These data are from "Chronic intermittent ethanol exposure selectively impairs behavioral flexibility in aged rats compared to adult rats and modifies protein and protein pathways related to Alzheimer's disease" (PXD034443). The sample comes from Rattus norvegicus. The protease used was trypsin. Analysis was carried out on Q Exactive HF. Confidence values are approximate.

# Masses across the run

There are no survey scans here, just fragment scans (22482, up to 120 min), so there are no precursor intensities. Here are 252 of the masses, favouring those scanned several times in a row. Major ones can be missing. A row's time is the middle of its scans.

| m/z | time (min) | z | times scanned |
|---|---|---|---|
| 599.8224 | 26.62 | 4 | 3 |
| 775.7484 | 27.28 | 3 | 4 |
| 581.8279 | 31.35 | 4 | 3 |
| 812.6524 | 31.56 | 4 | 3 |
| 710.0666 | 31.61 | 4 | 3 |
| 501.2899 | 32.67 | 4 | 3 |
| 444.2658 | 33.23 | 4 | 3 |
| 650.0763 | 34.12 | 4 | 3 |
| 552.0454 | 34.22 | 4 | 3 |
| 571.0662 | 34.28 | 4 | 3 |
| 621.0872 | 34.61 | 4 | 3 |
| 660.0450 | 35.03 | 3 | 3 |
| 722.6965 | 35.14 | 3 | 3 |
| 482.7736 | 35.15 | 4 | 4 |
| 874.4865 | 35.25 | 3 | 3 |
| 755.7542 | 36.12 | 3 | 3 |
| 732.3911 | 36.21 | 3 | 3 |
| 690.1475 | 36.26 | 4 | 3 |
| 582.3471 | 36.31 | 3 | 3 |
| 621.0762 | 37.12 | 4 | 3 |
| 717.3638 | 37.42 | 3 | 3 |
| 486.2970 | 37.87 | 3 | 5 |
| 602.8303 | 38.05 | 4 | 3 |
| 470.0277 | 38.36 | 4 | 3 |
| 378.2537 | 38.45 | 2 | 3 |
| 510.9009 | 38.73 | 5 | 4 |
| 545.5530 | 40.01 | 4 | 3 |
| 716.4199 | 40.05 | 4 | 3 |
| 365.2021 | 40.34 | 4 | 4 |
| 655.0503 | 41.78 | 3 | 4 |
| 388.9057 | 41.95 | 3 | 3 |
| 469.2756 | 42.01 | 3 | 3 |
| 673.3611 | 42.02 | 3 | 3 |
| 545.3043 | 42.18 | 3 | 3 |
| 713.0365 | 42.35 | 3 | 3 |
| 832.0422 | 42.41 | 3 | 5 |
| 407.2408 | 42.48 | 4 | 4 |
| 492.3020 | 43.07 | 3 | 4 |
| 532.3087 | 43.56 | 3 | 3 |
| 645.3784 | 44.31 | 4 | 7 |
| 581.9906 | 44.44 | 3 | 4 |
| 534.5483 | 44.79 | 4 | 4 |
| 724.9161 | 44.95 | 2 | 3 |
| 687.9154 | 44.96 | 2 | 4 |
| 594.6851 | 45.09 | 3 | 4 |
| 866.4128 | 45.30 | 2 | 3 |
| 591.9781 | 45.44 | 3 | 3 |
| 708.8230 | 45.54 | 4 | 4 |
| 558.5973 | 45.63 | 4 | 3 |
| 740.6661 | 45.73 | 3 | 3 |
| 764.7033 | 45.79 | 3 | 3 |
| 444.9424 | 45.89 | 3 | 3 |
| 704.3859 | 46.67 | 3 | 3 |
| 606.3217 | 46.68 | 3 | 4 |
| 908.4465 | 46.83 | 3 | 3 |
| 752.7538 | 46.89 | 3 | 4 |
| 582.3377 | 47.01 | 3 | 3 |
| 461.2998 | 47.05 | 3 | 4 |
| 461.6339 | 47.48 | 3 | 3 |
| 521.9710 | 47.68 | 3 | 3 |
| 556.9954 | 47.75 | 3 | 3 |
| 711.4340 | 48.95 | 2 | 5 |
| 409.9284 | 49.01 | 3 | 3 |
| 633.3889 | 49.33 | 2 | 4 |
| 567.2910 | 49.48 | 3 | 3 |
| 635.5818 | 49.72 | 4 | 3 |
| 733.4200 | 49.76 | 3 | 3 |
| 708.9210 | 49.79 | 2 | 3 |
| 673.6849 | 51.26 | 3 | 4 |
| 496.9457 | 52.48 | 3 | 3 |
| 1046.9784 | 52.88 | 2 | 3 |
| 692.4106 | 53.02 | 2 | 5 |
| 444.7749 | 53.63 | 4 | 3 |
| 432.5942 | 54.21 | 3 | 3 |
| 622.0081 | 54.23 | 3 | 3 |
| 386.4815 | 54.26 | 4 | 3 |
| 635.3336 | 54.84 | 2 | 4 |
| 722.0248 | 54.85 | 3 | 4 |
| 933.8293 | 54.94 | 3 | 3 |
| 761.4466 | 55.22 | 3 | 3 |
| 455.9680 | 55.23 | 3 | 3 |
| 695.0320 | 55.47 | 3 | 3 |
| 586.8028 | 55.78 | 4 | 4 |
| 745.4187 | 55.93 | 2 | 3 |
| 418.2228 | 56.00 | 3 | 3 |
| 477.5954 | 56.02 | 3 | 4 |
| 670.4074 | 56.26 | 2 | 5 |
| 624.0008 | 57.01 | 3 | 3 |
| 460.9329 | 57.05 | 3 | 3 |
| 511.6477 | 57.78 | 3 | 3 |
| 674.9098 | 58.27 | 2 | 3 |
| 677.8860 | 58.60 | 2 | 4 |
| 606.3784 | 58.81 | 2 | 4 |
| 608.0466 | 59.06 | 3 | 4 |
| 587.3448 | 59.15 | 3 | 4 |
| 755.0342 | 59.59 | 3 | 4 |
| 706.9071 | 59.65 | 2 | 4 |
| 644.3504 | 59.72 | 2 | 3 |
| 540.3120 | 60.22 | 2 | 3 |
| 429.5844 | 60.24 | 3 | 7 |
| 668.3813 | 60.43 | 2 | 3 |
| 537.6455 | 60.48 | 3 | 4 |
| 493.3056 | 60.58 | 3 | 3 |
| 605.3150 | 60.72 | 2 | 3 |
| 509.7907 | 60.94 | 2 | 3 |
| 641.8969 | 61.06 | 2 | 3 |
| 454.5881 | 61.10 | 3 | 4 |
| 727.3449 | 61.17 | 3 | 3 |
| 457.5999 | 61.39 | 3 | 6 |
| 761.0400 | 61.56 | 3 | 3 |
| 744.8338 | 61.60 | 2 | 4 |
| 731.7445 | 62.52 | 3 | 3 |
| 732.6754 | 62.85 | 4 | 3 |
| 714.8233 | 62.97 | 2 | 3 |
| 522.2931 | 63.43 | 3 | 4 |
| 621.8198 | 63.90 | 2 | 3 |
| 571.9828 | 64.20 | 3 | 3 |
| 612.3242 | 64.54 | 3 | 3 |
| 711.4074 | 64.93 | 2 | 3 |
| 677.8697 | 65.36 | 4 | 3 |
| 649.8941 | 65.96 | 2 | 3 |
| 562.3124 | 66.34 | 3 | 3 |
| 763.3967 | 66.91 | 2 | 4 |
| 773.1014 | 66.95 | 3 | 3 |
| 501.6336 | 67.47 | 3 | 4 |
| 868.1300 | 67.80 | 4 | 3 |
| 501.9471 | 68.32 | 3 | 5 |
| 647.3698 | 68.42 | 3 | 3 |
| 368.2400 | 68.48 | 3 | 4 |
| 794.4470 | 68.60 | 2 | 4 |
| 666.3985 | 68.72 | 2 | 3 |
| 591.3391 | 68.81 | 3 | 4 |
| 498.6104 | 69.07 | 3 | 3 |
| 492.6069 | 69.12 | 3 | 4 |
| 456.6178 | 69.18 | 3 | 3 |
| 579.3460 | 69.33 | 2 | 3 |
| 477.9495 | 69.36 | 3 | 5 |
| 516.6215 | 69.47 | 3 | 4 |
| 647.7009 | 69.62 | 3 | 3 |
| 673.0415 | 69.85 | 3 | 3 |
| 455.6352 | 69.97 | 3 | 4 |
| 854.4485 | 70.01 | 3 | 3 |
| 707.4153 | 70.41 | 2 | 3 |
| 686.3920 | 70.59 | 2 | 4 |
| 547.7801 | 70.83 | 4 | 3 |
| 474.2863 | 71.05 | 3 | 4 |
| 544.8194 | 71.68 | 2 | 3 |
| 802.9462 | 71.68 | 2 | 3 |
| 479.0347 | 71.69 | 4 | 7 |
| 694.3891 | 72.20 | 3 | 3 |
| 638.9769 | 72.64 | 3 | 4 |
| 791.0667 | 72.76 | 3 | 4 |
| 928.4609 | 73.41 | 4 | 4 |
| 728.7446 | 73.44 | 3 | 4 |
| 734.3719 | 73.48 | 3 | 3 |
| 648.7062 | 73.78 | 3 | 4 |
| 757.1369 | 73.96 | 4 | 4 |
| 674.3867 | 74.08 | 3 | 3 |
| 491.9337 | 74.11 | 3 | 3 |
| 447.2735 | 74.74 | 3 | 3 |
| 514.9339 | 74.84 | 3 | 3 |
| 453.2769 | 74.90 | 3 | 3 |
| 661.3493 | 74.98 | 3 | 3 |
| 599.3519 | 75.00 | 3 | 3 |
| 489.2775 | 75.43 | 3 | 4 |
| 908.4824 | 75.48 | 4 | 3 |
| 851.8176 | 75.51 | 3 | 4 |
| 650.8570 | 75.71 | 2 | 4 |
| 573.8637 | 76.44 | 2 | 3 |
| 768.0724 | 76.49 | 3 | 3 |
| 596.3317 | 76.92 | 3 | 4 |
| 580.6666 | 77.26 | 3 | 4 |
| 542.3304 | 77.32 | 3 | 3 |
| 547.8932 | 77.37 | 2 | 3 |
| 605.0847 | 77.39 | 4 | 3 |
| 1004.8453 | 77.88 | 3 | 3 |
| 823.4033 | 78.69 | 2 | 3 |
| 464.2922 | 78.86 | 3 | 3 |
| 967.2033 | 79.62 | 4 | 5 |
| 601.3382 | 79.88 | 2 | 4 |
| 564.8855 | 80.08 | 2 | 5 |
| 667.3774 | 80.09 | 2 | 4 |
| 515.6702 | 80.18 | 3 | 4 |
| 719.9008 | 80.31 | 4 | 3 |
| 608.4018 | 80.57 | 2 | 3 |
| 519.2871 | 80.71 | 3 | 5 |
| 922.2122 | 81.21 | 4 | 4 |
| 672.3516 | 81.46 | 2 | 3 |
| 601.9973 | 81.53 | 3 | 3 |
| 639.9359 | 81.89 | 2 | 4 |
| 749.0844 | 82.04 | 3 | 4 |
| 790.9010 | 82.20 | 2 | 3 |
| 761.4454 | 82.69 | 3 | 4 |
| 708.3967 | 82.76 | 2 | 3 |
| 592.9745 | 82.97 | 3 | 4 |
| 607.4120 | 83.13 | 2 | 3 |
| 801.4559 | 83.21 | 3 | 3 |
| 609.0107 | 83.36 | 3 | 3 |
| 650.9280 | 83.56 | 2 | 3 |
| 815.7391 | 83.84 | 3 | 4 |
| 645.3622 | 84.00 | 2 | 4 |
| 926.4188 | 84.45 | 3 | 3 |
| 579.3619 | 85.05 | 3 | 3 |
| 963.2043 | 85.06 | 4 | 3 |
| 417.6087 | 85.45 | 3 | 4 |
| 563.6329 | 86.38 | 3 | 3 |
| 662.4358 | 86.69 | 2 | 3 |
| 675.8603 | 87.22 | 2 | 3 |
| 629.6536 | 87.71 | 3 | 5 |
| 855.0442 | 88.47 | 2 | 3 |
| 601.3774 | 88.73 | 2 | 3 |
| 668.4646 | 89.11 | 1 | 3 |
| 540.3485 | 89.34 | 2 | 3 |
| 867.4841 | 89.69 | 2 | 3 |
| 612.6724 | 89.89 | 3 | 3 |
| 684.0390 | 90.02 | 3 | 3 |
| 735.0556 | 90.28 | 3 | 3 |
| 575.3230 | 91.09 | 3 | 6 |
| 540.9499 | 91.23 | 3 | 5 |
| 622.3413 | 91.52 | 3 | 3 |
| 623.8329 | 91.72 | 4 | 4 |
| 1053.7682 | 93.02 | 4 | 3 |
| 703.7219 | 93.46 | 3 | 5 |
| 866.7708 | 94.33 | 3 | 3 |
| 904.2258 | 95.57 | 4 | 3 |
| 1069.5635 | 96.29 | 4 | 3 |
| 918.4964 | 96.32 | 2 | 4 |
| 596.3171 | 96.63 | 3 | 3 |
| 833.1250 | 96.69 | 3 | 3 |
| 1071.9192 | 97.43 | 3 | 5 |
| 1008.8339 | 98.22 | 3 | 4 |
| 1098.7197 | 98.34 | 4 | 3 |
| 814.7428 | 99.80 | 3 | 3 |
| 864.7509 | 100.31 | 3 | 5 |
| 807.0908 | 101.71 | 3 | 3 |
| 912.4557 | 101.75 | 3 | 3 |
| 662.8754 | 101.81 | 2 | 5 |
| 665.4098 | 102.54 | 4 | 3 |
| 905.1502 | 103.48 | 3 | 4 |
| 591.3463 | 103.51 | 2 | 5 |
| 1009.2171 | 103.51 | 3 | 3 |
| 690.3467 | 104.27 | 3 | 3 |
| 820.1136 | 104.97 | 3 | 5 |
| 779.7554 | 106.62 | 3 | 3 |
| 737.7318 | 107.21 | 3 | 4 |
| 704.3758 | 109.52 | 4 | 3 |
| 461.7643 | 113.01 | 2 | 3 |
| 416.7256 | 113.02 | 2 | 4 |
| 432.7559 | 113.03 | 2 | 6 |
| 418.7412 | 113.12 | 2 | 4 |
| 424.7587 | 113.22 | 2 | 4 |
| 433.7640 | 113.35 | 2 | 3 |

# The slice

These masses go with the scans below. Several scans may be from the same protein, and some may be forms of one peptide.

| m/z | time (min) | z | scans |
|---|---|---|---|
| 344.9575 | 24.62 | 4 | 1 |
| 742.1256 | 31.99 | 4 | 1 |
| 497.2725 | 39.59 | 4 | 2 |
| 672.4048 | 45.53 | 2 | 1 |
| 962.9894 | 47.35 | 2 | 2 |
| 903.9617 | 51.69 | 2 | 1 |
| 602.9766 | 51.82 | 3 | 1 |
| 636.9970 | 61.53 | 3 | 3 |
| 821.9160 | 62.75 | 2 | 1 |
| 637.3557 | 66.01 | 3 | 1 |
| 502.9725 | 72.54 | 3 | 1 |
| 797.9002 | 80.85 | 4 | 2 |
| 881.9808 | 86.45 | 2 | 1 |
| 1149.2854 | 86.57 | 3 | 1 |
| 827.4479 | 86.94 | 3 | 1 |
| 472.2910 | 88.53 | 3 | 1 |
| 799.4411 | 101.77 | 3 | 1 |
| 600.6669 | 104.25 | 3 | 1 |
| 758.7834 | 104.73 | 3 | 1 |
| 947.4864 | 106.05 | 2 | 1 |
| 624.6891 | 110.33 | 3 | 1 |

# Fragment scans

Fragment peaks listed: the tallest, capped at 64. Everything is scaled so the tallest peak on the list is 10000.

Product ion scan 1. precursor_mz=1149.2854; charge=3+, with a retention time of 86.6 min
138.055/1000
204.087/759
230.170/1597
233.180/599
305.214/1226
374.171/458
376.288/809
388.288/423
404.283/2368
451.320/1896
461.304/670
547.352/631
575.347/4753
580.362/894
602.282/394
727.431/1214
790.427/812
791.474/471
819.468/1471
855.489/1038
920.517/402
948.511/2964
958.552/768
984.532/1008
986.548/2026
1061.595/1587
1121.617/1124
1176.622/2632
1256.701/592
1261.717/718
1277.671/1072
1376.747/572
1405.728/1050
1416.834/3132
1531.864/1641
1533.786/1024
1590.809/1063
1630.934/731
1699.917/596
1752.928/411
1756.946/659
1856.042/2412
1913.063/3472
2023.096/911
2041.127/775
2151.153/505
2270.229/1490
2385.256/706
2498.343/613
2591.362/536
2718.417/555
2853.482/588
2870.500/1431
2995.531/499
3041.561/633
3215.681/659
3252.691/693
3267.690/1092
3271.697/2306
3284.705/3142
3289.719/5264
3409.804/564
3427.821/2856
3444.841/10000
Likeliest peptide: (tmtpro)-VGNPFELDTQQGPQVDK(tmtpro)EQFEK(tmtpro) (confident, 99%)
Protein: Aldehyde dehydrogenase X, mitochondrial (Aldh1b1, Q66HF8)
What each peak is:
- 305.214: intact tag
- 374.171: PFE internal
- 376.288: a1
- 404.283: b1
- 451.320: y1
- 461.304: b2
- 547.352: a3
- 575.347: b3
- 580.362: y2
- 602.282: PFELD internal
- 727.431: y3
- 791.474: a5
- 819.468: b5
- 855.489: y4
- 920.517: a6
- 948.511: b6
- 984.532: y5
- 1061.595: b7
- 1176.622: b8
- 1277.671: b9
- 1405.728: b10
- 1416.834: y6
- 1531.864: y7
- 1533.786: b11
- 1590.809: b12
- 1630.934: y8
- 1856.042: y10
- 1913.063: y11
- 2023.096: y12-H2O
- 2041.127: y12
- 2151.153: y13-H2O
- 2270.229: y14
- 2385.256: y15
- 2498.343: y16
- 2591.362: b18
- 2853.482: y19-H2O
- 2995.531: b21

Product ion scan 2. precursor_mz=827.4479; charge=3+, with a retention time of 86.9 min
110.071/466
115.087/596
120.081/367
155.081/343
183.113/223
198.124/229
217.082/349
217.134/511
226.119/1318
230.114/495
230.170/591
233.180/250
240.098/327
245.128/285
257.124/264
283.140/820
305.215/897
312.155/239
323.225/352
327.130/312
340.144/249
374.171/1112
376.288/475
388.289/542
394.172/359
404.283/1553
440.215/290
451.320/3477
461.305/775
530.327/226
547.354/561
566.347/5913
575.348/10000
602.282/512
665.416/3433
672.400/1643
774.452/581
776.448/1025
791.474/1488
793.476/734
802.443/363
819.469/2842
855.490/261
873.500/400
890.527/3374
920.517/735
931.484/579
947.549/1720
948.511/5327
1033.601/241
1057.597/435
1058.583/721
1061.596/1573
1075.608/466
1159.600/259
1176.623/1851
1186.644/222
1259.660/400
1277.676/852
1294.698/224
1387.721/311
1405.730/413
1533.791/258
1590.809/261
Compared with scan 1, the neutral mass is about 965.51 Da lighter. The peaks in common include scan 1's b6, b7, b8, b9, b10, b11, b12 and y1. Moved by the same mass: that scan's y7 to 566.347 (y2 here), y8 to 665.416 (y3 here), y10 to 890.527 (y5 here), y11 to 947.549 (y6 here), y12 to 1075.608 (y7 here).
Likeliest peptide: (tmtpro)-VGNPFELDTQQGPQVDK(tmtpro) (confident, 99%)
Protein: Aldehyde dehydrogenase X, mitochondrial (Aldh1b1, Q66HF8)
What each peak is:
- 120.081: imm(F)
- 155.081: GP internal
- 198.124: PQ-CO internal
- 217.082: DT internal
- 217.134: PF-CO internal
- 226.119: PQ internal
- 230.114: TQ internal
- 245.128: PF internal
- 257.124: QQ internal
- 283.140: QGP internal
- 305.215: intact tag
- 374.171: PFE internal
- 376.288: a1
- 404.283: b1
- 440.215: PQVD internal
- 451.320: y1
- 461.305: b2
- 547.354: a3
- 566.347: y2
- 575.348: b3
- 602.282: PFELD internal
- 665.416: y3
- 672.400: b4
- 776.448: y4-NH3
- 791.474: a5
- 793.476: y4
- 802.443: b5-NH3
- 819.469: b5
- 873.500: y5-NH3
- 890.527: y5
- 920.517: a6
- 931.484: b6-NH3
- 947.549: y6
- 948.511: b6
- 1033.601: a7
- 1057.597: y7-H2O
- 1058.583: y7-NH3
- 1061.596: b7
- 1075.608: y7
- 1159.600: b8-NH3
- 1176.623: b8
- 1186.644: y8-NH3
- 1259.660: b9-H2O
- 1277.676: b9
- 1387.721: b10-H2O
- 1405.730: b10
- 1533.791: b11
- 1590.809: b12

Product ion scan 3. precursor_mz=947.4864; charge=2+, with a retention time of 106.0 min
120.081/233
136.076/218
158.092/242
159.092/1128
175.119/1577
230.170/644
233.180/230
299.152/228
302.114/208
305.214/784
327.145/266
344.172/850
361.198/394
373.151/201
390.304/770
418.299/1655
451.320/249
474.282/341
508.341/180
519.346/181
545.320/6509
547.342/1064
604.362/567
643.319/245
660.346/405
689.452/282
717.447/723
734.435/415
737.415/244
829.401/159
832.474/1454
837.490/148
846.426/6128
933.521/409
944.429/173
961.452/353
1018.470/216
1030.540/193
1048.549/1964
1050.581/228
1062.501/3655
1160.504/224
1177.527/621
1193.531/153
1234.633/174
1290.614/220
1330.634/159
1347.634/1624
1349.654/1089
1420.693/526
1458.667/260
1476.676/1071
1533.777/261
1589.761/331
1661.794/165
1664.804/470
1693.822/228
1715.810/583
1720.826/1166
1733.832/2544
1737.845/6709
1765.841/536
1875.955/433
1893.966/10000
Likeliest peptide: (tmtpro)-LEGLDTDWDALWR (confident, 99%)
Protein: Spectrin beta chain (LOC314251, A6HCB4)
What each peak is:
- 158.092: y1-NH3
- 159.092: imm(W)
- 175.119: y1
- 302.114: DW internal
- 305.214: intact tag
- 344.172: y2-NH3
- 361.198: y2
- 373.151: WDA internal
- 390.304: a1
- 418.299: b1
- 474.282: y3
- 519.346: a2
- 545.320: y4
- 547.342: b2
- 604.362: b3
- 643.319: y5-NH3
- 660.346: y5
- 689.452: a4
- 717.447: b4
- 829.401: y6-NH3
- 832.474: b5
- 846.426: y6
- 933.521: b6
- 944.429: y7-NH3
- 961.452: y7
- 1030.540: b7-H2O
- 1048.549: b7
- 1062.501: y8
- 1160.504: y9-NH3
- 1177.527: y9
- 1234.633: b8
- 1290.614: y10
- 1347.634: y11
- 1349.654: b9
- 1420.693: b10
- 1458.667: y12-H2O
- 1476.676: y12
- 1533.777: b11
- 1893.966: precursor

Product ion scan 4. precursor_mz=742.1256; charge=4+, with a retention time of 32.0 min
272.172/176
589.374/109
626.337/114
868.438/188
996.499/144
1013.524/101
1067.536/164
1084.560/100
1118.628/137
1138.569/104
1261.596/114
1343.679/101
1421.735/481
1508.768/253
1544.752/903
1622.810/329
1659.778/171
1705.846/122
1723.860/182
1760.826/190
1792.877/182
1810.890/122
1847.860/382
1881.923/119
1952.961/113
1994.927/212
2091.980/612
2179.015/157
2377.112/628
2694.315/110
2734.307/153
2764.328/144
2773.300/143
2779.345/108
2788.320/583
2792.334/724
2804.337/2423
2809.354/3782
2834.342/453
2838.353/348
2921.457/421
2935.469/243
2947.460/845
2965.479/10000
Likeliest peptide: (tmtpro)-QRPTSPFSTDSNTSAAQNQSQRPR (confident, 98%)
Protein: Roundabout guidance receptor 2 (Robo2, A0ABK0LCL0)
What each peak is:
- 272.172: y2
- 589.374: b2
- 626.337: y5-NH3
- 868.438: y7-NH3
- 996.499: y8-NH3
- 1013.524: y8
- 1067.536: y9-NH3
- 1084.560: y9
- 1118.628: b7
- 1138.569: y10-NH3
- 1343.679: y12
- 1421.735: b10
- 1508.768: b11
- 1544.752: y14
- 1622.810: b12
- 1659.778: y15
- 1705.846: b13-H2O
- 1723.860: b13
- 1760.826: y16
- 1792.877: b14-H2O
- 1810.890: b14
- 1847.860: y17
- 1881.923: b15
- 1952.961: b16
- 1994.927: y18
- 2091.980: y19
- 2179.015: y20
- 2377.112: y22
- 2694.315: b22
- 2965.479: precursor

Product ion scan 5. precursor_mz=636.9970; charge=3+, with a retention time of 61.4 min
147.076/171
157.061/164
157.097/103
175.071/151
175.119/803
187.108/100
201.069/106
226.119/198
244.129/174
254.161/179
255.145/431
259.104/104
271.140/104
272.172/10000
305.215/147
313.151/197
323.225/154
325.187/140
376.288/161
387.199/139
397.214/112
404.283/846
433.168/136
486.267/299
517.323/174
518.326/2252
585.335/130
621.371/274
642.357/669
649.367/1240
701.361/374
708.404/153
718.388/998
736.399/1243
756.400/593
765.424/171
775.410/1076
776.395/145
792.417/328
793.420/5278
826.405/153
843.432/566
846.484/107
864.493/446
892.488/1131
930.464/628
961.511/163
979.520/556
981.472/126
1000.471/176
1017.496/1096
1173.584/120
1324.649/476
Likeliest peptide: (tmtpro)-VNMSGVSSSNGVVDPR (confident, 99%)
Protein: Ubiquitin conjugating enzyme E2 V1 (Ube2v1l1, A0ABK0LZ33)
What each peak is:
- 147.076: SS-CO internal
- 157.061: SS-H2O internal
- 157.097: GV internal
- 175.071: SS internal
- 175.119: y1
- 187.108: VS internal
- 226.119: SGV-H2O internal
- 244.129: SGV internal
- 254.161: y2-H2O
- 255.145: y2-NH3
- 259.104: SNG internal
- 271.140: NGV internal
- 272.172: y2
- 305.215: intact tag
- 376.288: a1
- 387.199: y3
- 404.283: b1
- 486.267: y4
- 518.326: b2
- 585.335: y5
- 621.371: a3
- 642.357: y6
- 649.367: b3
- 708.404: a4
- 718.388: b4-H2O
- 736.399: b4
- 756.400: y7
- 765.424: a5
- 775.410: b5-H2O
- 776.395: b5-NH3
- 793.420: b5
- 826.405: y8-NH3
- 843.432: y8
- 864.493: a6
- 892.488: b6
- 930.464: y9
- 961.511: b7-H2O
- 979.520: b7
- 1000.471: y10-NH3
- 1017.496: y10
- 1173.584: y12
- 1324.649: b11

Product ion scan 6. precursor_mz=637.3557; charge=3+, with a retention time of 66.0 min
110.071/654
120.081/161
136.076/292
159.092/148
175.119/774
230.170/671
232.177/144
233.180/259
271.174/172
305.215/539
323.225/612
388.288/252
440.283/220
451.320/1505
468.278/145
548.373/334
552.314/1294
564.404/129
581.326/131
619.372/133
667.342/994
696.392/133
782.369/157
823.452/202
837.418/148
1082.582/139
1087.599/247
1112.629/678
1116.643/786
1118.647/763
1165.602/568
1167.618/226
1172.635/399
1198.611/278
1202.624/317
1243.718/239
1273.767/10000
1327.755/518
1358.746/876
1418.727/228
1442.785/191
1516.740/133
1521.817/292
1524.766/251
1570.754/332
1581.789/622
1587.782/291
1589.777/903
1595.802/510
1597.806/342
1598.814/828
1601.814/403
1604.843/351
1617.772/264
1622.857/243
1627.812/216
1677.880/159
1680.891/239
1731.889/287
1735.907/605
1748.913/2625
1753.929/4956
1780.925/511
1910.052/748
Likeliest peptide: (tmtpro)-YDIK(tmtpro)DDYTLR (confident, 99%)
Protein: Roundabout guidance receptor 2 (Robo2, A0ABK0LCL0)
What each peak is:
- 136.076: imm(Y)
- 175.119: y1
- 271.174: y2-NH3
- 305.215: intact tag
- 440.283: a1
- 468.278: b1
- 552.314: y4
- 667.342: y5
- 696.392: b3
- 782.369: y6
- 1243.718: b5
- 1327.755: y8
- 1358.746: b6
- 1442.785: y9
- 1521.817: b7
- 1604.843: b8-H2O
- 1622.857: b8
- 1910.052: precursor

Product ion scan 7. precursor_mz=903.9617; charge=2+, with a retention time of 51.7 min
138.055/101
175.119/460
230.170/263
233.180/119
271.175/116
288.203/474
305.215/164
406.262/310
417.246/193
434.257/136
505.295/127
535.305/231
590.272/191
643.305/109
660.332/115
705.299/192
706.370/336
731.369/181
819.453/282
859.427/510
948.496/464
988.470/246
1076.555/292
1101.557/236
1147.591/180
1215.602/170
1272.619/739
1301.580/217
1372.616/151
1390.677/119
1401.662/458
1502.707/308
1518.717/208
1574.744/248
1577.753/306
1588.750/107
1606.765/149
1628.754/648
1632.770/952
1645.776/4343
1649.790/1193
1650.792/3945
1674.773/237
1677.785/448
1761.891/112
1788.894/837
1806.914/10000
Likeliest peptide: (tmtpro)-TEGNLEQANEELR (confident, 99%)
Protein: Voltage-dependent L-type calcium channel subunit alpha-1D (Cacna1d, P27732) (or a close relative)
What each peak is:
- 175.119: y1
- 271.175: y2-NH3
- 288.203: y2
- 305.215: intact tag
- 406.262: b1
- 417.246: y3
- 535.305: b2
- 643.305: y5-NH3
- 660.332: y5
- 706.370: b4
- 731.369: y6
- 819.453: b5
- 859.427: y7
- 948.496: b6
- 988.470: y8
- 1076.555: b7
- 1101.557: y9
- 1147.591: b8
- 1215.602: y10
- 1272.619: y11
- 1390.677: b10
- 1401.662: y12
- 1806.914: precursor

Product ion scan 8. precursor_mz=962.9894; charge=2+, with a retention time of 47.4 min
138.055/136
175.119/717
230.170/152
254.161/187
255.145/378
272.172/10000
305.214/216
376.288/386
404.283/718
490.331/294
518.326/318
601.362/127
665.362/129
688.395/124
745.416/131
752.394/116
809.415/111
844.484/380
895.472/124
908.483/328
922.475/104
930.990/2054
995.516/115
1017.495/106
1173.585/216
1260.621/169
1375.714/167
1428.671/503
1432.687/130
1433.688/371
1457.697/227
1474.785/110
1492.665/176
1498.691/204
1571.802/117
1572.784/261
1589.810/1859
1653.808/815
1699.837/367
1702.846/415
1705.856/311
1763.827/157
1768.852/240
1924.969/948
Against scan 5, the neutral mass is about 16.00 Da heavier. The peaks in common include that scan's b1, b2, y1, y2, y10 and y12. Moved by the same mass: scan 5's b3 to 665.362, b4 to 752.394, b5 to 809.415, b6 to 908.483, b7 to 995.516.
Likeliest peptide: (tmtpro)-VNM(ox)SGVSSSNGVVDPR (confident, 99%)
Protein: Ubiquitin conjugating enzyme E2 V1 (Ube2v1l1, A0ABK0LZ33)
What each peak is:
- 175.119: y1
- 254.161: y2-H2O
- 255.145: y2-NH3
- 272.172: y2
- 305.214: intact tag
- 376.288: a1
- 404.283: b1
- 490.331: a2
- 518.326: b2
- 601.362: b3-CH4SO
- 665.362: b3
- 688.395: b4-CH4SO
- 745.416: b5-CH4SO
- 752.394: b4
- 809.415: b5
- 844.484: b6-CH4SO
- 908.483: b6
- 930.990: precursor-CH4SO++
- 995.516: b7
- 1017.495: y10
- 1173.585: y12
- 1260.621: y13
- 1375.714: b12-CH4SO
- 1457.697: y15-CH4SO
- 1474.785: b13-CH4SO
- 1589.810: b14-CH4SO
- 1653.808: b14
- 1924.969: precursor

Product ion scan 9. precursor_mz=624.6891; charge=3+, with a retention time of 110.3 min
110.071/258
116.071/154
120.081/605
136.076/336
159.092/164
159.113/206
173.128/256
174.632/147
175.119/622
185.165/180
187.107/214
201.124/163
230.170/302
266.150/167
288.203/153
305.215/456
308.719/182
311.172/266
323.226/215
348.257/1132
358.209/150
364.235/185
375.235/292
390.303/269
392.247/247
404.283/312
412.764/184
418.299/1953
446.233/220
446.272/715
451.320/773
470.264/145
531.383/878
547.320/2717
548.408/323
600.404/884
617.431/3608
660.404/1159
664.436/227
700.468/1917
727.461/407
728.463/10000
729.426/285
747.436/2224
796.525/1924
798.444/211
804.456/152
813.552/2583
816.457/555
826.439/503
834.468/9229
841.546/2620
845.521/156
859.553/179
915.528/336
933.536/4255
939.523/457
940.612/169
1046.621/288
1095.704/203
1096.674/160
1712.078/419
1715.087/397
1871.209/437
Likeliest peptide: (tmtpro)-LIS(ph)QIVSSITASLR (confident, 99%)
Protein: Tubulin alpha-1B chain (Tuba1b, Q6P9V9) (or a close relative)
What each peak is:
- 159.113: VS-CO internal
- 173.128: SI-CO internal
- 175.119: y1
- 187.107: VS internal
- 201.124: SI internal
- 288.203: y2
- 305.215: intact tag
- 358.209: y3-NH3
- 375.235: y3
- 390.303: a1
- 418.299: b1
- 446.272: y4
- 531.383: b2
- 547.320: y5
- 600.404: b3-H3PO4
- 660.404: y6
- 728.463: b4-H3PO4
- 729.426: y7-H2O
- 747.436: y7
- 798.444: a4
- 816.457: y8-H2O
- 826.439: b4
- 834.468: y8
- 841.546: b5-H3PO4
- 915.528: y9-H2O
- 933.536: y9
- 939.523: b5
- 940.612: b6-H3PO4
- 1046.621: y10

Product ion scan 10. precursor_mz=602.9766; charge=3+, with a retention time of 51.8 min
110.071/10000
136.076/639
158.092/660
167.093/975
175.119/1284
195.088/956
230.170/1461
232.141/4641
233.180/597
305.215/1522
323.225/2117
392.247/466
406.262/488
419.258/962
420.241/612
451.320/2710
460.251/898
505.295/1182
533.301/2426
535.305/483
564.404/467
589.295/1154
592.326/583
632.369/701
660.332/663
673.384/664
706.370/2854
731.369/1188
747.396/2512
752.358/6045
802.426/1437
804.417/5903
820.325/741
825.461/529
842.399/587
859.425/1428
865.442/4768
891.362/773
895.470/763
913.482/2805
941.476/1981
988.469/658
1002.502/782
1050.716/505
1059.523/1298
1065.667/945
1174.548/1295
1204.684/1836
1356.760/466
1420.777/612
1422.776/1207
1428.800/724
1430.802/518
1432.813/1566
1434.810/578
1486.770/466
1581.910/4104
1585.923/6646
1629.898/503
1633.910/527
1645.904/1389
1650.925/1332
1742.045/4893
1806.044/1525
Same neutral mass as scan 7, at another charge and at about the same time. The peaks in common include scan 7's b1, b2, b4, y1, y5, y6, y7 and y8.
Likeliest peptide: (tmtpro)-TEGNLEQANEELR (probable, 90%)
Protein: Voltage-dependent L-type calcium channel subunit alpha-1D (Cacna1d, P27732) (or a close relative)
What each peak is:
- 158.092: y1-NH3
- 175.119: y1
- 305.215: intact tag
- 406.262: b1
- 535.305: b2
- 592.326: b3
- 660.332: y5
- 706.370: b4
- 731.369: y6
- 802.426: b5-NH3
- 842.399: y7-NH3
- 859.425: y7
- 988.469: y8
- 1059.523: b7-NH3

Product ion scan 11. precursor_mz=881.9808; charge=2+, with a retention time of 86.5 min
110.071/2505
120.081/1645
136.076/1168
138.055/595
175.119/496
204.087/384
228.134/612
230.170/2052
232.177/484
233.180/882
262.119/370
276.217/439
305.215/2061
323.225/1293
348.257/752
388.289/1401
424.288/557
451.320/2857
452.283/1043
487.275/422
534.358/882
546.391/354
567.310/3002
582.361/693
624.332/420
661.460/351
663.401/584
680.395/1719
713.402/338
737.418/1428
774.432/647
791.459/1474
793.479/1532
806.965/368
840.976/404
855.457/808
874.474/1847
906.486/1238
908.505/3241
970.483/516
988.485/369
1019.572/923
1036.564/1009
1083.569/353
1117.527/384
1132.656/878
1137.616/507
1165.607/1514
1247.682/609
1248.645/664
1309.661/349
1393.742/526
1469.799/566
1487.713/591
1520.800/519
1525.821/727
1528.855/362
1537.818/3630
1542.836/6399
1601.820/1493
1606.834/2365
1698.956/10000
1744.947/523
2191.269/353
Likeliest peptide: (tmtpro)-FDILDQEM(ox)K(tmtpro) (confident, 99%)
Protein: Spectrin beta chain (LOC314251, A6HCB4)
What each peak is:
- 120.081: imm(F)
- 305.215: intact tag
- 424.288: a1
- 451.320: y1
- 452.283: b1
- 534.358: y2-CH4SO
- 567.310: b2
- 663.401: y3-CH4SO
- 680.395: b3
- 791.459: y4-CH4SO
- 793.479: b4
- 855.457: y4
- 906.486: y5-CH4SO
- 908.505: b5
- 970.483: y5
- 1019.572: y6-CH4SO
- 1036.564: b6
- 1083.569: y6
- 1132.656: y7-CH4SO
- 1137.616: a7
- 1165.607: b7
- 1247.682: y8-CH4SO
- 1248.645: b8-CH4SO

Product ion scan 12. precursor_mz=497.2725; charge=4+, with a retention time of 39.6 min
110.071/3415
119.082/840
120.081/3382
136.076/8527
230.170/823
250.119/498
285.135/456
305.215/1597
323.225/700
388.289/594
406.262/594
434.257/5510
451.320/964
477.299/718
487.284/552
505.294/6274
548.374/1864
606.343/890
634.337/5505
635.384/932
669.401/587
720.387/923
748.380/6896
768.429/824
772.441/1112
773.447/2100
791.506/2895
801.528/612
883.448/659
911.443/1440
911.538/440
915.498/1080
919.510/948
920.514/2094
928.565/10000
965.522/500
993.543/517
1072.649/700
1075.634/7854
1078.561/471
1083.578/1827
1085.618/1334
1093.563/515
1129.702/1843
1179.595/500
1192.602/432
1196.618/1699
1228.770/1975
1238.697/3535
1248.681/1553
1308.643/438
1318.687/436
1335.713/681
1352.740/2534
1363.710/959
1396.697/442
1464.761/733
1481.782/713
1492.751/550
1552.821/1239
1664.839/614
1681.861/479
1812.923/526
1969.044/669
Likeliest peptide: (tmtpro)-EAENYFHSRPK(tmtpro) (confident, 99%)
Protein: Pyridoxine-5'-phosphate oxidase (Pnpo, O88794)
What each peak is:
- 110.071: imm(H)
- 120.081: imm(F)
- 136.076: imm(Y)
- 285.135: FH internal
- 305.215: intact tag
- 406.262: a1
- 434.257: b1
- 451.320: y1
- 477.299: a2
- 487.284: b2-H2O
- 505.294: b2
- 548.374: y2
- 606.343: a3
- 634.337: b3
- 720.387: a4
- 748.380: b4
- 791.506: y4
- 883.448: a5
- 911.443: b5
- 911.538: y5-NH3
- 928.565: y5
- 993.543: precursor++
- 1075.634: y6
- 1238.697: y7
- 1335.713: y8-NH3
- 1352.740: y8
- 1464.761: y9-NH3
- 1481.782: y9
- 1552.821: y10

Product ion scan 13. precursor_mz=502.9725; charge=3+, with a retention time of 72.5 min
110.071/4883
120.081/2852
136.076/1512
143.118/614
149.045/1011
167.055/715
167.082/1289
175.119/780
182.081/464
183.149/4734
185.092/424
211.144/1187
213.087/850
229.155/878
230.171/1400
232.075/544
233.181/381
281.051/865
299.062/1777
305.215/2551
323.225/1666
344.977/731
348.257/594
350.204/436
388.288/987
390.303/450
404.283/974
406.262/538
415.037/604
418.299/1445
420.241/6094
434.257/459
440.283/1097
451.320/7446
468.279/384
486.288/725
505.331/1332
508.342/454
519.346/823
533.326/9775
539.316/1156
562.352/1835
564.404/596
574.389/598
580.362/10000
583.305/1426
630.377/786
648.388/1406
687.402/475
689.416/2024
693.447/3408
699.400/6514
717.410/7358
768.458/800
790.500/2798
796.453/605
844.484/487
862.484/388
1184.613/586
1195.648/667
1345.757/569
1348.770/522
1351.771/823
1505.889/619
Likeliest peptide: (tmtpro)-DLPSPIEK(tmtpro) (confident, 99%)
Protein: Ig gamma-2C chain C region (P20762)
What each peak is:
- 167.082: PS-H2O internal
- 183.149: LP-CO internal
- 185.092: PS internal
- 211.144: LP internal
- 305.215: intact tag
- 420.241: b1
- 451.320: y1
- 505.331: a2
- 533.326: b2
- 562.352: y2-H2O
- 580.362: y2
- 630.377: b3
- 689.416: a4
- 693.447: y3
- 699.400: b4-H2O
- 717.410: b4
- 790.500: y4
- 796.453: b5-H2O

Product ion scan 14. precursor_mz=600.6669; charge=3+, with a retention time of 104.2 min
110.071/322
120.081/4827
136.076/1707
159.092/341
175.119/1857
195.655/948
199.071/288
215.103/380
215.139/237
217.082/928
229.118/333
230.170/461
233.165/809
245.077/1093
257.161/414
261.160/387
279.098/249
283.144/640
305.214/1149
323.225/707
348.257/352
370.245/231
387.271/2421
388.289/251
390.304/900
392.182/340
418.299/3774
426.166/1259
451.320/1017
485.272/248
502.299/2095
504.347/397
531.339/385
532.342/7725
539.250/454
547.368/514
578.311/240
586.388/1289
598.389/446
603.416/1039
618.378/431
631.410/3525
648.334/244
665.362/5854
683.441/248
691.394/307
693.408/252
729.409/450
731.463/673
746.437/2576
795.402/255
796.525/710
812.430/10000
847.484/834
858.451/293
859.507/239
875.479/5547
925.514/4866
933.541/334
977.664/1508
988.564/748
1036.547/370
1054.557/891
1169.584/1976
Likeliest peptide: (tmtpro)-INVN(deam)EIFYDLVR (confident, 99%)
Protein: Ras-related protein Rap-1A (Rap1a, P62836) (or a close relative)
What each peak is:
- 120.081: imm(F)
- 136.076: imm(Y)
- 175.119: y1
- 215.103: VN(deam) internal
- 217.082: N(deam)E-CO internal
- 229.118: DL internal
- 233.165: IF-CO internal
- 245.077: N(deam)E internal
- 257.161: y2-NH3
- 261.160: IF internal
- 279.098: YD internal
- 305.214: intact tag
- 370.245: y3-NH3
- 387.271: y3
- 390.304: a1
- 392.182: YDL internal
- 418.299: b1
- 426.166: FYD internal
- 485.272: y4-NH3
- 502.299: y4
- 504.347: a2
- 532.342: b2
- 539.250: IFYD internal
- 603.416: a3
- 631.410: b3
- 648.334: y5-NH3
- 665.362: y5
- 729.409: b4-NH3
- 746.437: b4
- 795.402: y6-NH3
- 812.430: y6
- 847.484: a5
- 858.451: b5-NH3
- 875.479: b5
- 925.514: y7
- 988.564: b6
- 1036.547: y8-H2O
- 1054.557: y8
- 1169.584: y9

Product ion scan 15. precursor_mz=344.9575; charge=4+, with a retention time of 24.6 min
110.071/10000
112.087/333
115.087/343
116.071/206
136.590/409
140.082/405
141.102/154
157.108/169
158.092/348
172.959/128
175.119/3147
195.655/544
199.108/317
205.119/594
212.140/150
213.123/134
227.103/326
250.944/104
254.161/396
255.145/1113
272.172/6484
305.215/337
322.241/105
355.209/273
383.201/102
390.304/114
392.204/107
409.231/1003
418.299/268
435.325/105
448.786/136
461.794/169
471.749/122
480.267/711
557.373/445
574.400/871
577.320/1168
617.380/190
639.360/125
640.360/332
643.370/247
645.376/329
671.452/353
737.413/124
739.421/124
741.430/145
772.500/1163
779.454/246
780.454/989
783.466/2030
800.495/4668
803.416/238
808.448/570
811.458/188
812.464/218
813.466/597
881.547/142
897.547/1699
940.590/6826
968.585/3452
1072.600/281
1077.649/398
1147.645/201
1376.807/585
Likeliest peptide: (tmtpro)-IRPEPAHPR (confident, 99%)
Protein: Cell adhesion molecule 3 (Cadm3, Q1WIM3)
What each peak is:
- 110.071: imm(H)
- 112.087: imm(R-NH3)
- 136.590: y2++
- 157.108: y1-H2O
- 158.092: y1-NH3
- 175.119: y1
- 199.108: PE-CO internal
- 205.119: y3++
- 227.103: PE internal
- 254.161: y2-H2O
- 255.145: y2-NH3
- 272.172: y2
- 305.215: intact tag
- 383.201: RPE internal
- 390.304: a1
- 392.204: y3-NH3
- 409.231: y3
- 418.299: b1
- 471.749: y8-NH3++
- 480.267: y4
- 557.373: b2-NH3
- 574.400: b2
- 577.320: y5
- 671.452: b3
- 772.500: a4
- 783.466: b4-NH3
- 800.495: b4
- 803.416: y7
- 897.547: b5
- 940.590: a6
- 968.585: b6
- 1376.807: precursor

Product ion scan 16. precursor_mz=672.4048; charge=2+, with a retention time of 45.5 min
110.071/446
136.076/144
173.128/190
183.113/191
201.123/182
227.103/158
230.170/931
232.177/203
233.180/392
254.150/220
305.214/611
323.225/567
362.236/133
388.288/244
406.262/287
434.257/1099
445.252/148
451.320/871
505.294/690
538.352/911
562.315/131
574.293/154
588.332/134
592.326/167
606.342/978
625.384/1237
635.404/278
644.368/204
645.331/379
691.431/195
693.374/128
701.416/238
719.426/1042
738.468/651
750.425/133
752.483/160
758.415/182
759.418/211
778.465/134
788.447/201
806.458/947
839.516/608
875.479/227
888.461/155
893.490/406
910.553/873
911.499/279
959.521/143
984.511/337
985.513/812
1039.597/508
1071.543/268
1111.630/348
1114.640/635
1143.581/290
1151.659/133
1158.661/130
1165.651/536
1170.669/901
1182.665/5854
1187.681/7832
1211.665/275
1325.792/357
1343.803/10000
Likeliest peptide: (tmtpro)-EATLSSK(tmtpro) (confident, 99%)
Protein: Adenylate cyclase type 9 (Adcy9, M0R5U4)
What each peak is:
- 305.214: intact tag
- 406.262: a1
- 434.257: b1
- 451.320: y1
- 505.294: b2
- 538.352: y2
- 588.332: b3-H2O
- 606.342: b3
- 625.384: y3
- 691.431: a4
- 701.416: b4-H2O
- 719.426: b4
- 738.468: y4
- 778.465: a5
- 788.447: b5-H2O
- 806.458: b5
- 839.516: y5
- 875.479: b6-H2O
- 893.490: b6
- 910.553: y6
- 1343.803: precursor

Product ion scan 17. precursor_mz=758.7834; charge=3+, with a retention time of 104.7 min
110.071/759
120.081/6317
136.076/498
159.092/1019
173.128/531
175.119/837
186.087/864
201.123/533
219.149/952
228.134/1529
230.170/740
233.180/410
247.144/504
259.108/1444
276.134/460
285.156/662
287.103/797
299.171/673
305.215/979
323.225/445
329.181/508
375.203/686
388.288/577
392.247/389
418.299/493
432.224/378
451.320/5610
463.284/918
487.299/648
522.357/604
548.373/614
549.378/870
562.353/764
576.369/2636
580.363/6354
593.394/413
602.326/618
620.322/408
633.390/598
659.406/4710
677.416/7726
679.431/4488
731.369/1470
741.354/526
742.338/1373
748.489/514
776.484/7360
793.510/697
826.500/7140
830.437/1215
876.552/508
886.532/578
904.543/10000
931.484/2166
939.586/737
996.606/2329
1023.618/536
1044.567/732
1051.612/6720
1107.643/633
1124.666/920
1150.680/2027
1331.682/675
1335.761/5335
Likeliest peptide: (tmtpro)-SALTVQFVQGIFVEK(tmtpro) (confident, 99%)
Protein: Ras-related protein Rap-1A (Rap1a, P62836) (or a close relative)
What each peak is:
- 120.081: imm(F)
- 173.128: TV-CO internal
- 186.087: QG internal
- 201.123: TV internal
- 219.149: FV-CO internal
- 228.134: VQ internal
- 247.144: FV internal
- 276.134: QF internal
- 285.156: VQG internal
- 299.171: QGI internal
- 305.215: intact tag
- 329.181: TVQ internal
- 375.203: VQF internal
- 392.247: b1
- 432.224: FVQG internal
- 451.320: y1
- 463.284: b2
- 548.373: a3
- 562.353: y2-H2O
- 576.369: b3
- 580.363: y2
- 659.406: b4-H2O
- 677.416: b4
- 679.431: y3
- 748.489: a5
- 776.484: b5
- 826.500: y4
- 876.552: a6
- 886.532: b6-H2O
- 904.543: b6
- 939.586: y5
- 996.606: y6
- 1023.618: a7
- 1051.612: b7
- 1107.643: y7-NH3
- 1124.666: y7
- 1150.680: b8
- 1335.761: b10

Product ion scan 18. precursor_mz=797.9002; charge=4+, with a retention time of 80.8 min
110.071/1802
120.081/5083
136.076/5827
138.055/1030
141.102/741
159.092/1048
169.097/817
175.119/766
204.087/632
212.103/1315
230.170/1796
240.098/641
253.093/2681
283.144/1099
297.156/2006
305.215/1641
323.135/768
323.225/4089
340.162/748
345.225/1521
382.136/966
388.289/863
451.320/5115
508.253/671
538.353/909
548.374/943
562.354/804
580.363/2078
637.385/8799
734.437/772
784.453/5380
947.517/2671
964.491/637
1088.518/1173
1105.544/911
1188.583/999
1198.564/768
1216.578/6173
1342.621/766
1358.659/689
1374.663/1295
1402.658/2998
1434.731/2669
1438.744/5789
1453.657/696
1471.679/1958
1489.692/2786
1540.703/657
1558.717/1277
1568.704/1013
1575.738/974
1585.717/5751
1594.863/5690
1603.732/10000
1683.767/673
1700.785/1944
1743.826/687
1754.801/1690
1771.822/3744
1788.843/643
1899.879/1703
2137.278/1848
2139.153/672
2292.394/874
Likeliest peptide: (tmtpro)-DHEDSSLQWSNPAQQTLYFGEK(tmtpro) (confident, 99%)
Protein: Cell adhesion molecule 3 (Cadm3, Q1WIM3)
What each peak is:
- 110.071: imm(H)
- 120.081: imm(F)
- 136.076: imm(Y)
- 141.102: PA-CO internal
- 159.092: imm(W)
- 169.097: PA internal
- 212.103: NP internal
- 297.156: PAQ internal
- 305.215: intact tag
- 382.136: HED internal
- 451.320: y1
- 562.354: y2-H2O
- 580.363: y2
- 637.385: y3
- 784.453: y4
- 947.517: y5
- 1088.518: b7
- 1188.583: a8
- 1198.564: b8-H2O
- 1216.578: b8
- 1374.663: a9
- 1402.658: b9
- 1471.679: b10-H2O
- 1489.692: b10
- 1575.738: a11
- 1585.717: b11-H2O
- 1603.732: b11
- 1683.767: b12-NH3
- 1700.785: b12
- 1743.826: a13
- 1754.801: b13-NH3
- 1771.822: b13
- 1899.879: b14

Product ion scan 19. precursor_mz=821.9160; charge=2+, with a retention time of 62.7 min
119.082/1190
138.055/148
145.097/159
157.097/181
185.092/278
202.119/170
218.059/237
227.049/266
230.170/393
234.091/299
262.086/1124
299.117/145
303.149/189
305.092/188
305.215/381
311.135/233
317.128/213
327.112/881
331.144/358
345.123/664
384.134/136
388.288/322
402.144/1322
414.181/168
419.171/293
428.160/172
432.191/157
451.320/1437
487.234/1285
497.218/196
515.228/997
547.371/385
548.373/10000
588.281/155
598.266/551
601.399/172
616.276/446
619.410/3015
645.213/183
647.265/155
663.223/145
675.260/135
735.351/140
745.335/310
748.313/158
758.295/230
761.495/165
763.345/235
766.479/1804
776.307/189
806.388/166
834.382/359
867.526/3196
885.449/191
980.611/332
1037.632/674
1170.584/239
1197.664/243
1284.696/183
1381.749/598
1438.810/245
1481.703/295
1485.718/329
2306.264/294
Likeliest peptide: TC(cam)PSC(cam)GITFAPK(tmtpro) (confident, 99%)
Protein: Adenylate cyclase type 9 (Adcy9, M0R5U4)
What each peak is:
- 157.097: PS-CO internal
- 185.092: PS internal
- 218.059: C(cam)G internal
- 234.091: a2
- 262.086: b2
- 305.092: SC(cam)G internal
- 305.215: intact tag
- 327.112: C(cam)PS-H2O internal
- 331.144: a3
- 345.123: C(cam)PS internal
- 402.144: PSC(cam)G internal
- 428.160: b4-H2O
- 432.191: C(cam)GIT internal
- 451.320: y1
- 515.228: PSC(cam)GI internal
- 548.373: y2
- 601.399: y3-H2O
- 616.276: PSC(cam)GIT internal
- 619.410: y3
- 645.213: b6-H2O
- 663.223: b6
- 748.313: a7
- 758.295: b7-H2O
- 766.479: y4
- 776.307: b7
- 867.526: y5
- 980.611: y6
- 1037.632: y7
- 1197.664: y8
- 1284.696: y9
- 1381.749: y10

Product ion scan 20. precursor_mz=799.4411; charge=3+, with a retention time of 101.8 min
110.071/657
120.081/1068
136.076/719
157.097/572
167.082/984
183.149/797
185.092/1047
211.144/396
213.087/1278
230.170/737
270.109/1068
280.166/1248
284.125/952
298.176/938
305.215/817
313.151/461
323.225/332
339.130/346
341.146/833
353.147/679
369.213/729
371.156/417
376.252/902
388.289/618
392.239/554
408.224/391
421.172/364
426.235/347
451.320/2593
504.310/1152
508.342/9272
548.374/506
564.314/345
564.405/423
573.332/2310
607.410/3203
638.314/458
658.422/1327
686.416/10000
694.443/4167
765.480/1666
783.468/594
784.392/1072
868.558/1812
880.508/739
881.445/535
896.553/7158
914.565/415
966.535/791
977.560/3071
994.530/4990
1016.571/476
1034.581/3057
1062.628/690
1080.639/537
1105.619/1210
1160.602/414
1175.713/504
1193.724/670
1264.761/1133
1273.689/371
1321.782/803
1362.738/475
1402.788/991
Likeliest peptide: (tmtpro)-AQS(ph)LPLPSLAGPDASVGK(tmtpro) (confident, 99%)
Protein: Spectrin beta chain (LOC314251, A6HCB4)
What each peak is:
- 157.097: VG internal
- 167.082: PS-H2O internal
- 183.149: LP-CO internal
- 185.092: PS internal
- 211.144: LP internal
- 213.087: PD internal
- 270.109: GPD internal
- 280.166: LPS-H2O internal
- 284.125: PDA internal
- 298.176: LPS internal
- 305.215: intact tag
- 341.146: AGPD internal
- 369.213: PSLA internal
- 371.156: PDAS internal
- 376.252: b1
- 426.235: PSLAG internal
- 451.320: y1
- 504.310: b2
- 508.342: y2
- 573.332: b3-H3PO4
- 607.410: y3
- 686.416: b4-H3PO4
- 694.443: y4
- 765.480: y5
- 783.468: b5-H3PO4
- 784.392: b4
- 880.508: y6
- 881.445: b5
- 896.553: b6-H3PO4
- 966.535: a6
- 977.560: y7
- 994.530: b6
- 1016.571: y8-H2O
- 1034.581: y8
- 1080.639: b8-H3PO4
- 1105.619: y9
- 1160.602: b8-H2O
- 1193.724: b9-H3PO4
- 1264.761: b10-H3PO4
- 1273.689: b9-H2O
- 1321.782: b11-H3PO4
- 1362.738: b10
- 1402.788: y12

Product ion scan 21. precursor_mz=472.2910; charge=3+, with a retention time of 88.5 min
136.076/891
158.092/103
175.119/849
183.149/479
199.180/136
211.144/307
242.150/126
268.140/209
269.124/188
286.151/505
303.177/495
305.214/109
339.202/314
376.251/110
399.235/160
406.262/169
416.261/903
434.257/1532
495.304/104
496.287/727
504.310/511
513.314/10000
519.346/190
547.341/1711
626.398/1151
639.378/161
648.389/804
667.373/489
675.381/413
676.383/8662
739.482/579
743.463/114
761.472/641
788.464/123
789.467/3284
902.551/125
Likeliest peptide: (tmtpro)-ELEIIPLQR (confident, 99%)
Protein: Inositol-1-monophosphatase (Impa1, F1M978)
What each peak is:
- 158.092: y1-NH3
- 175.119: y1
- 183.149: IP-CO internal
- 211.144: IP internal
- 242.150: LQ internal
- 286.151: y2-NH3
- 303.177: y2
- 305.214: intact tag
- 339.202: PLQ internal
- 399.235: y3-NH3
- 406.262: a1
- 416.261: y3
- 434.257: b1
- 495.304: y4-H2O
- 496.287: y4-NH3
- 513.314: y4
- 519.346: a2
- 547.341: b2
- 626.398: y5
- 648.389: a3
- 676.383: b3
- 739.482: y6
- 761.472: a4
- 789.467: b4
- 902.551: b5

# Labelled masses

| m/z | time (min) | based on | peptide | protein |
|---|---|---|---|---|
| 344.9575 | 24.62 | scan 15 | (tmtpro)-IRPEPAHPR | Cadm3 |
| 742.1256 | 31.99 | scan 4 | (tmtpro)-QRPTSPFSTDSNTSAAQNQSQRPR | Robo2 |
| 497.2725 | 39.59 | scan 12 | (tmtpro)-EAENYFHSRPK(tmtpro) | Pnpo |
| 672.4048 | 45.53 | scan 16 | (tmtpro)-EATLSSK(tmtpro) | Adcy9 |
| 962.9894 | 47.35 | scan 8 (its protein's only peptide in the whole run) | (tmtpro)-VNM(ox)SGVSSSNGVVDPR | Ube2v1l1 (rests on one peptide) |
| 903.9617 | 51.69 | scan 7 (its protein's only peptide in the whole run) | (tmtpro)-TEGNLEQANEELR | Cacna1d (or a close relative) (rests on one peptide) |
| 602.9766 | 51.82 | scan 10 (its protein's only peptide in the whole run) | (tmtpro)-TEGNLEQANEELR | Cacna1d (or a close relative) (rests on one peptide) |
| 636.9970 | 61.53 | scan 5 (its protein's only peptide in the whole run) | (tmtpro)-VNMSGVSSSNGVVDPR | Ube2v1l1 (rests on one peptide) |
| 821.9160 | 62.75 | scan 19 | TC(cam)PSC(cam)GITFAPK(tmtpro) | Adcy9 |
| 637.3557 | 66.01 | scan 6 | (tmtpro)-YDIK(tmtpro)DDYTLR | Robo2 |
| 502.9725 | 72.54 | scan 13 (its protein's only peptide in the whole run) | (tmtpro)-DLPSPIEK(tmtpro) | Ig gamma-2C chain C region (P20762) (rests on one peptide) |
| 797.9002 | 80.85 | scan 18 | (tmtpro)-DHEDSSLQWSNPAQQTLYFGEK(tmtpro) | Cadm3 |
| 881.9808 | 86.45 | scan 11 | (tmtpro)-FDILDQEM(ox)K(tmtpro) | Spectrin beta chain (A6HCB4) |
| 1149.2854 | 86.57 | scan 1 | (tmtpro)-VGNPFELDTQQGPQVDK(tmtpro)EQFEK(tmtpro) | Aldh1b1 |
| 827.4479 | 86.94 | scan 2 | (tmtpro)-VGNPFELDTQQGPQVDK(tmtpro) | Aldh1b1 |
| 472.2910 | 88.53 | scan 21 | (tmtpro)-ELEIIPLQR | Impa1 |
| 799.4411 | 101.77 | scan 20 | (tmtpro)-AQS(ph)LPLPSLAGPDASVGK(tmtpro) | Spectrin beta chain (A6HCB4) |
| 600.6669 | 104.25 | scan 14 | (tmtpro)-INVN(deam)EIFYDLVR | Rap1a (or a close relative) |
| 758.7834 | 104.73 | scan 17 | (tmtpro)-SALTVQFVQGIFVEK(tmtpro) | Rap1a (or a close relative) |
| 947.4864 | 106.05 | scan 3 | (tmtpro)-LEGLDTDWDALWR | Spectrin beta chain (A6HCB4) |
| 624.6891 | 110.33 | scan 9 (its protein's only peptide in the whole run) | (tmtpro)-LIS(ph)QIVSSITASLR | Tuba1b (or a close relative) (rests on one peptide) |

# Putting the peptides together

- Scans 1 and 2: 2 peptides of Aldehyde dehydrogenase X, mitochondrial (Aldh1b1, Q66HF8). These scans cover residues 350-371 of its 519 residues.
- Scans 3, 11 and 20: 3 peptides of Spectrin beta chain (LOC314251, A6HCB4). These scans cover residues 890-898, 1143-1155 and 2316-2333 of its 2347 residues.
- Scans 4 and 6: 2 peptides of Roundabout guidance receptor 2 (Robo2, A0ABK0LCL0). These scans cover residues 270-279 and 1350-1373 of its 1554 residues.
- Scans 14 and 17: 2 peptides of Ras-related protein Rap-1A (Rap1a, P62836). These scans cover residues 17-31 and 152-163 of its 184 residues. Each could also come from a close relative.
- Scans 15 and 18: 2 peptides of Cell adhesion molecule 3 (Cadm3, Q1WIM3). These scans cover residues 52-73 and 235-243 of its 396 residues.
- Scans 16 and 19: 2 peptides of Adenylate cyclase type 9 (Adcy9, M0R5U4). These scans cover residues 629-640 and 1323-1329 of its 1373 residues.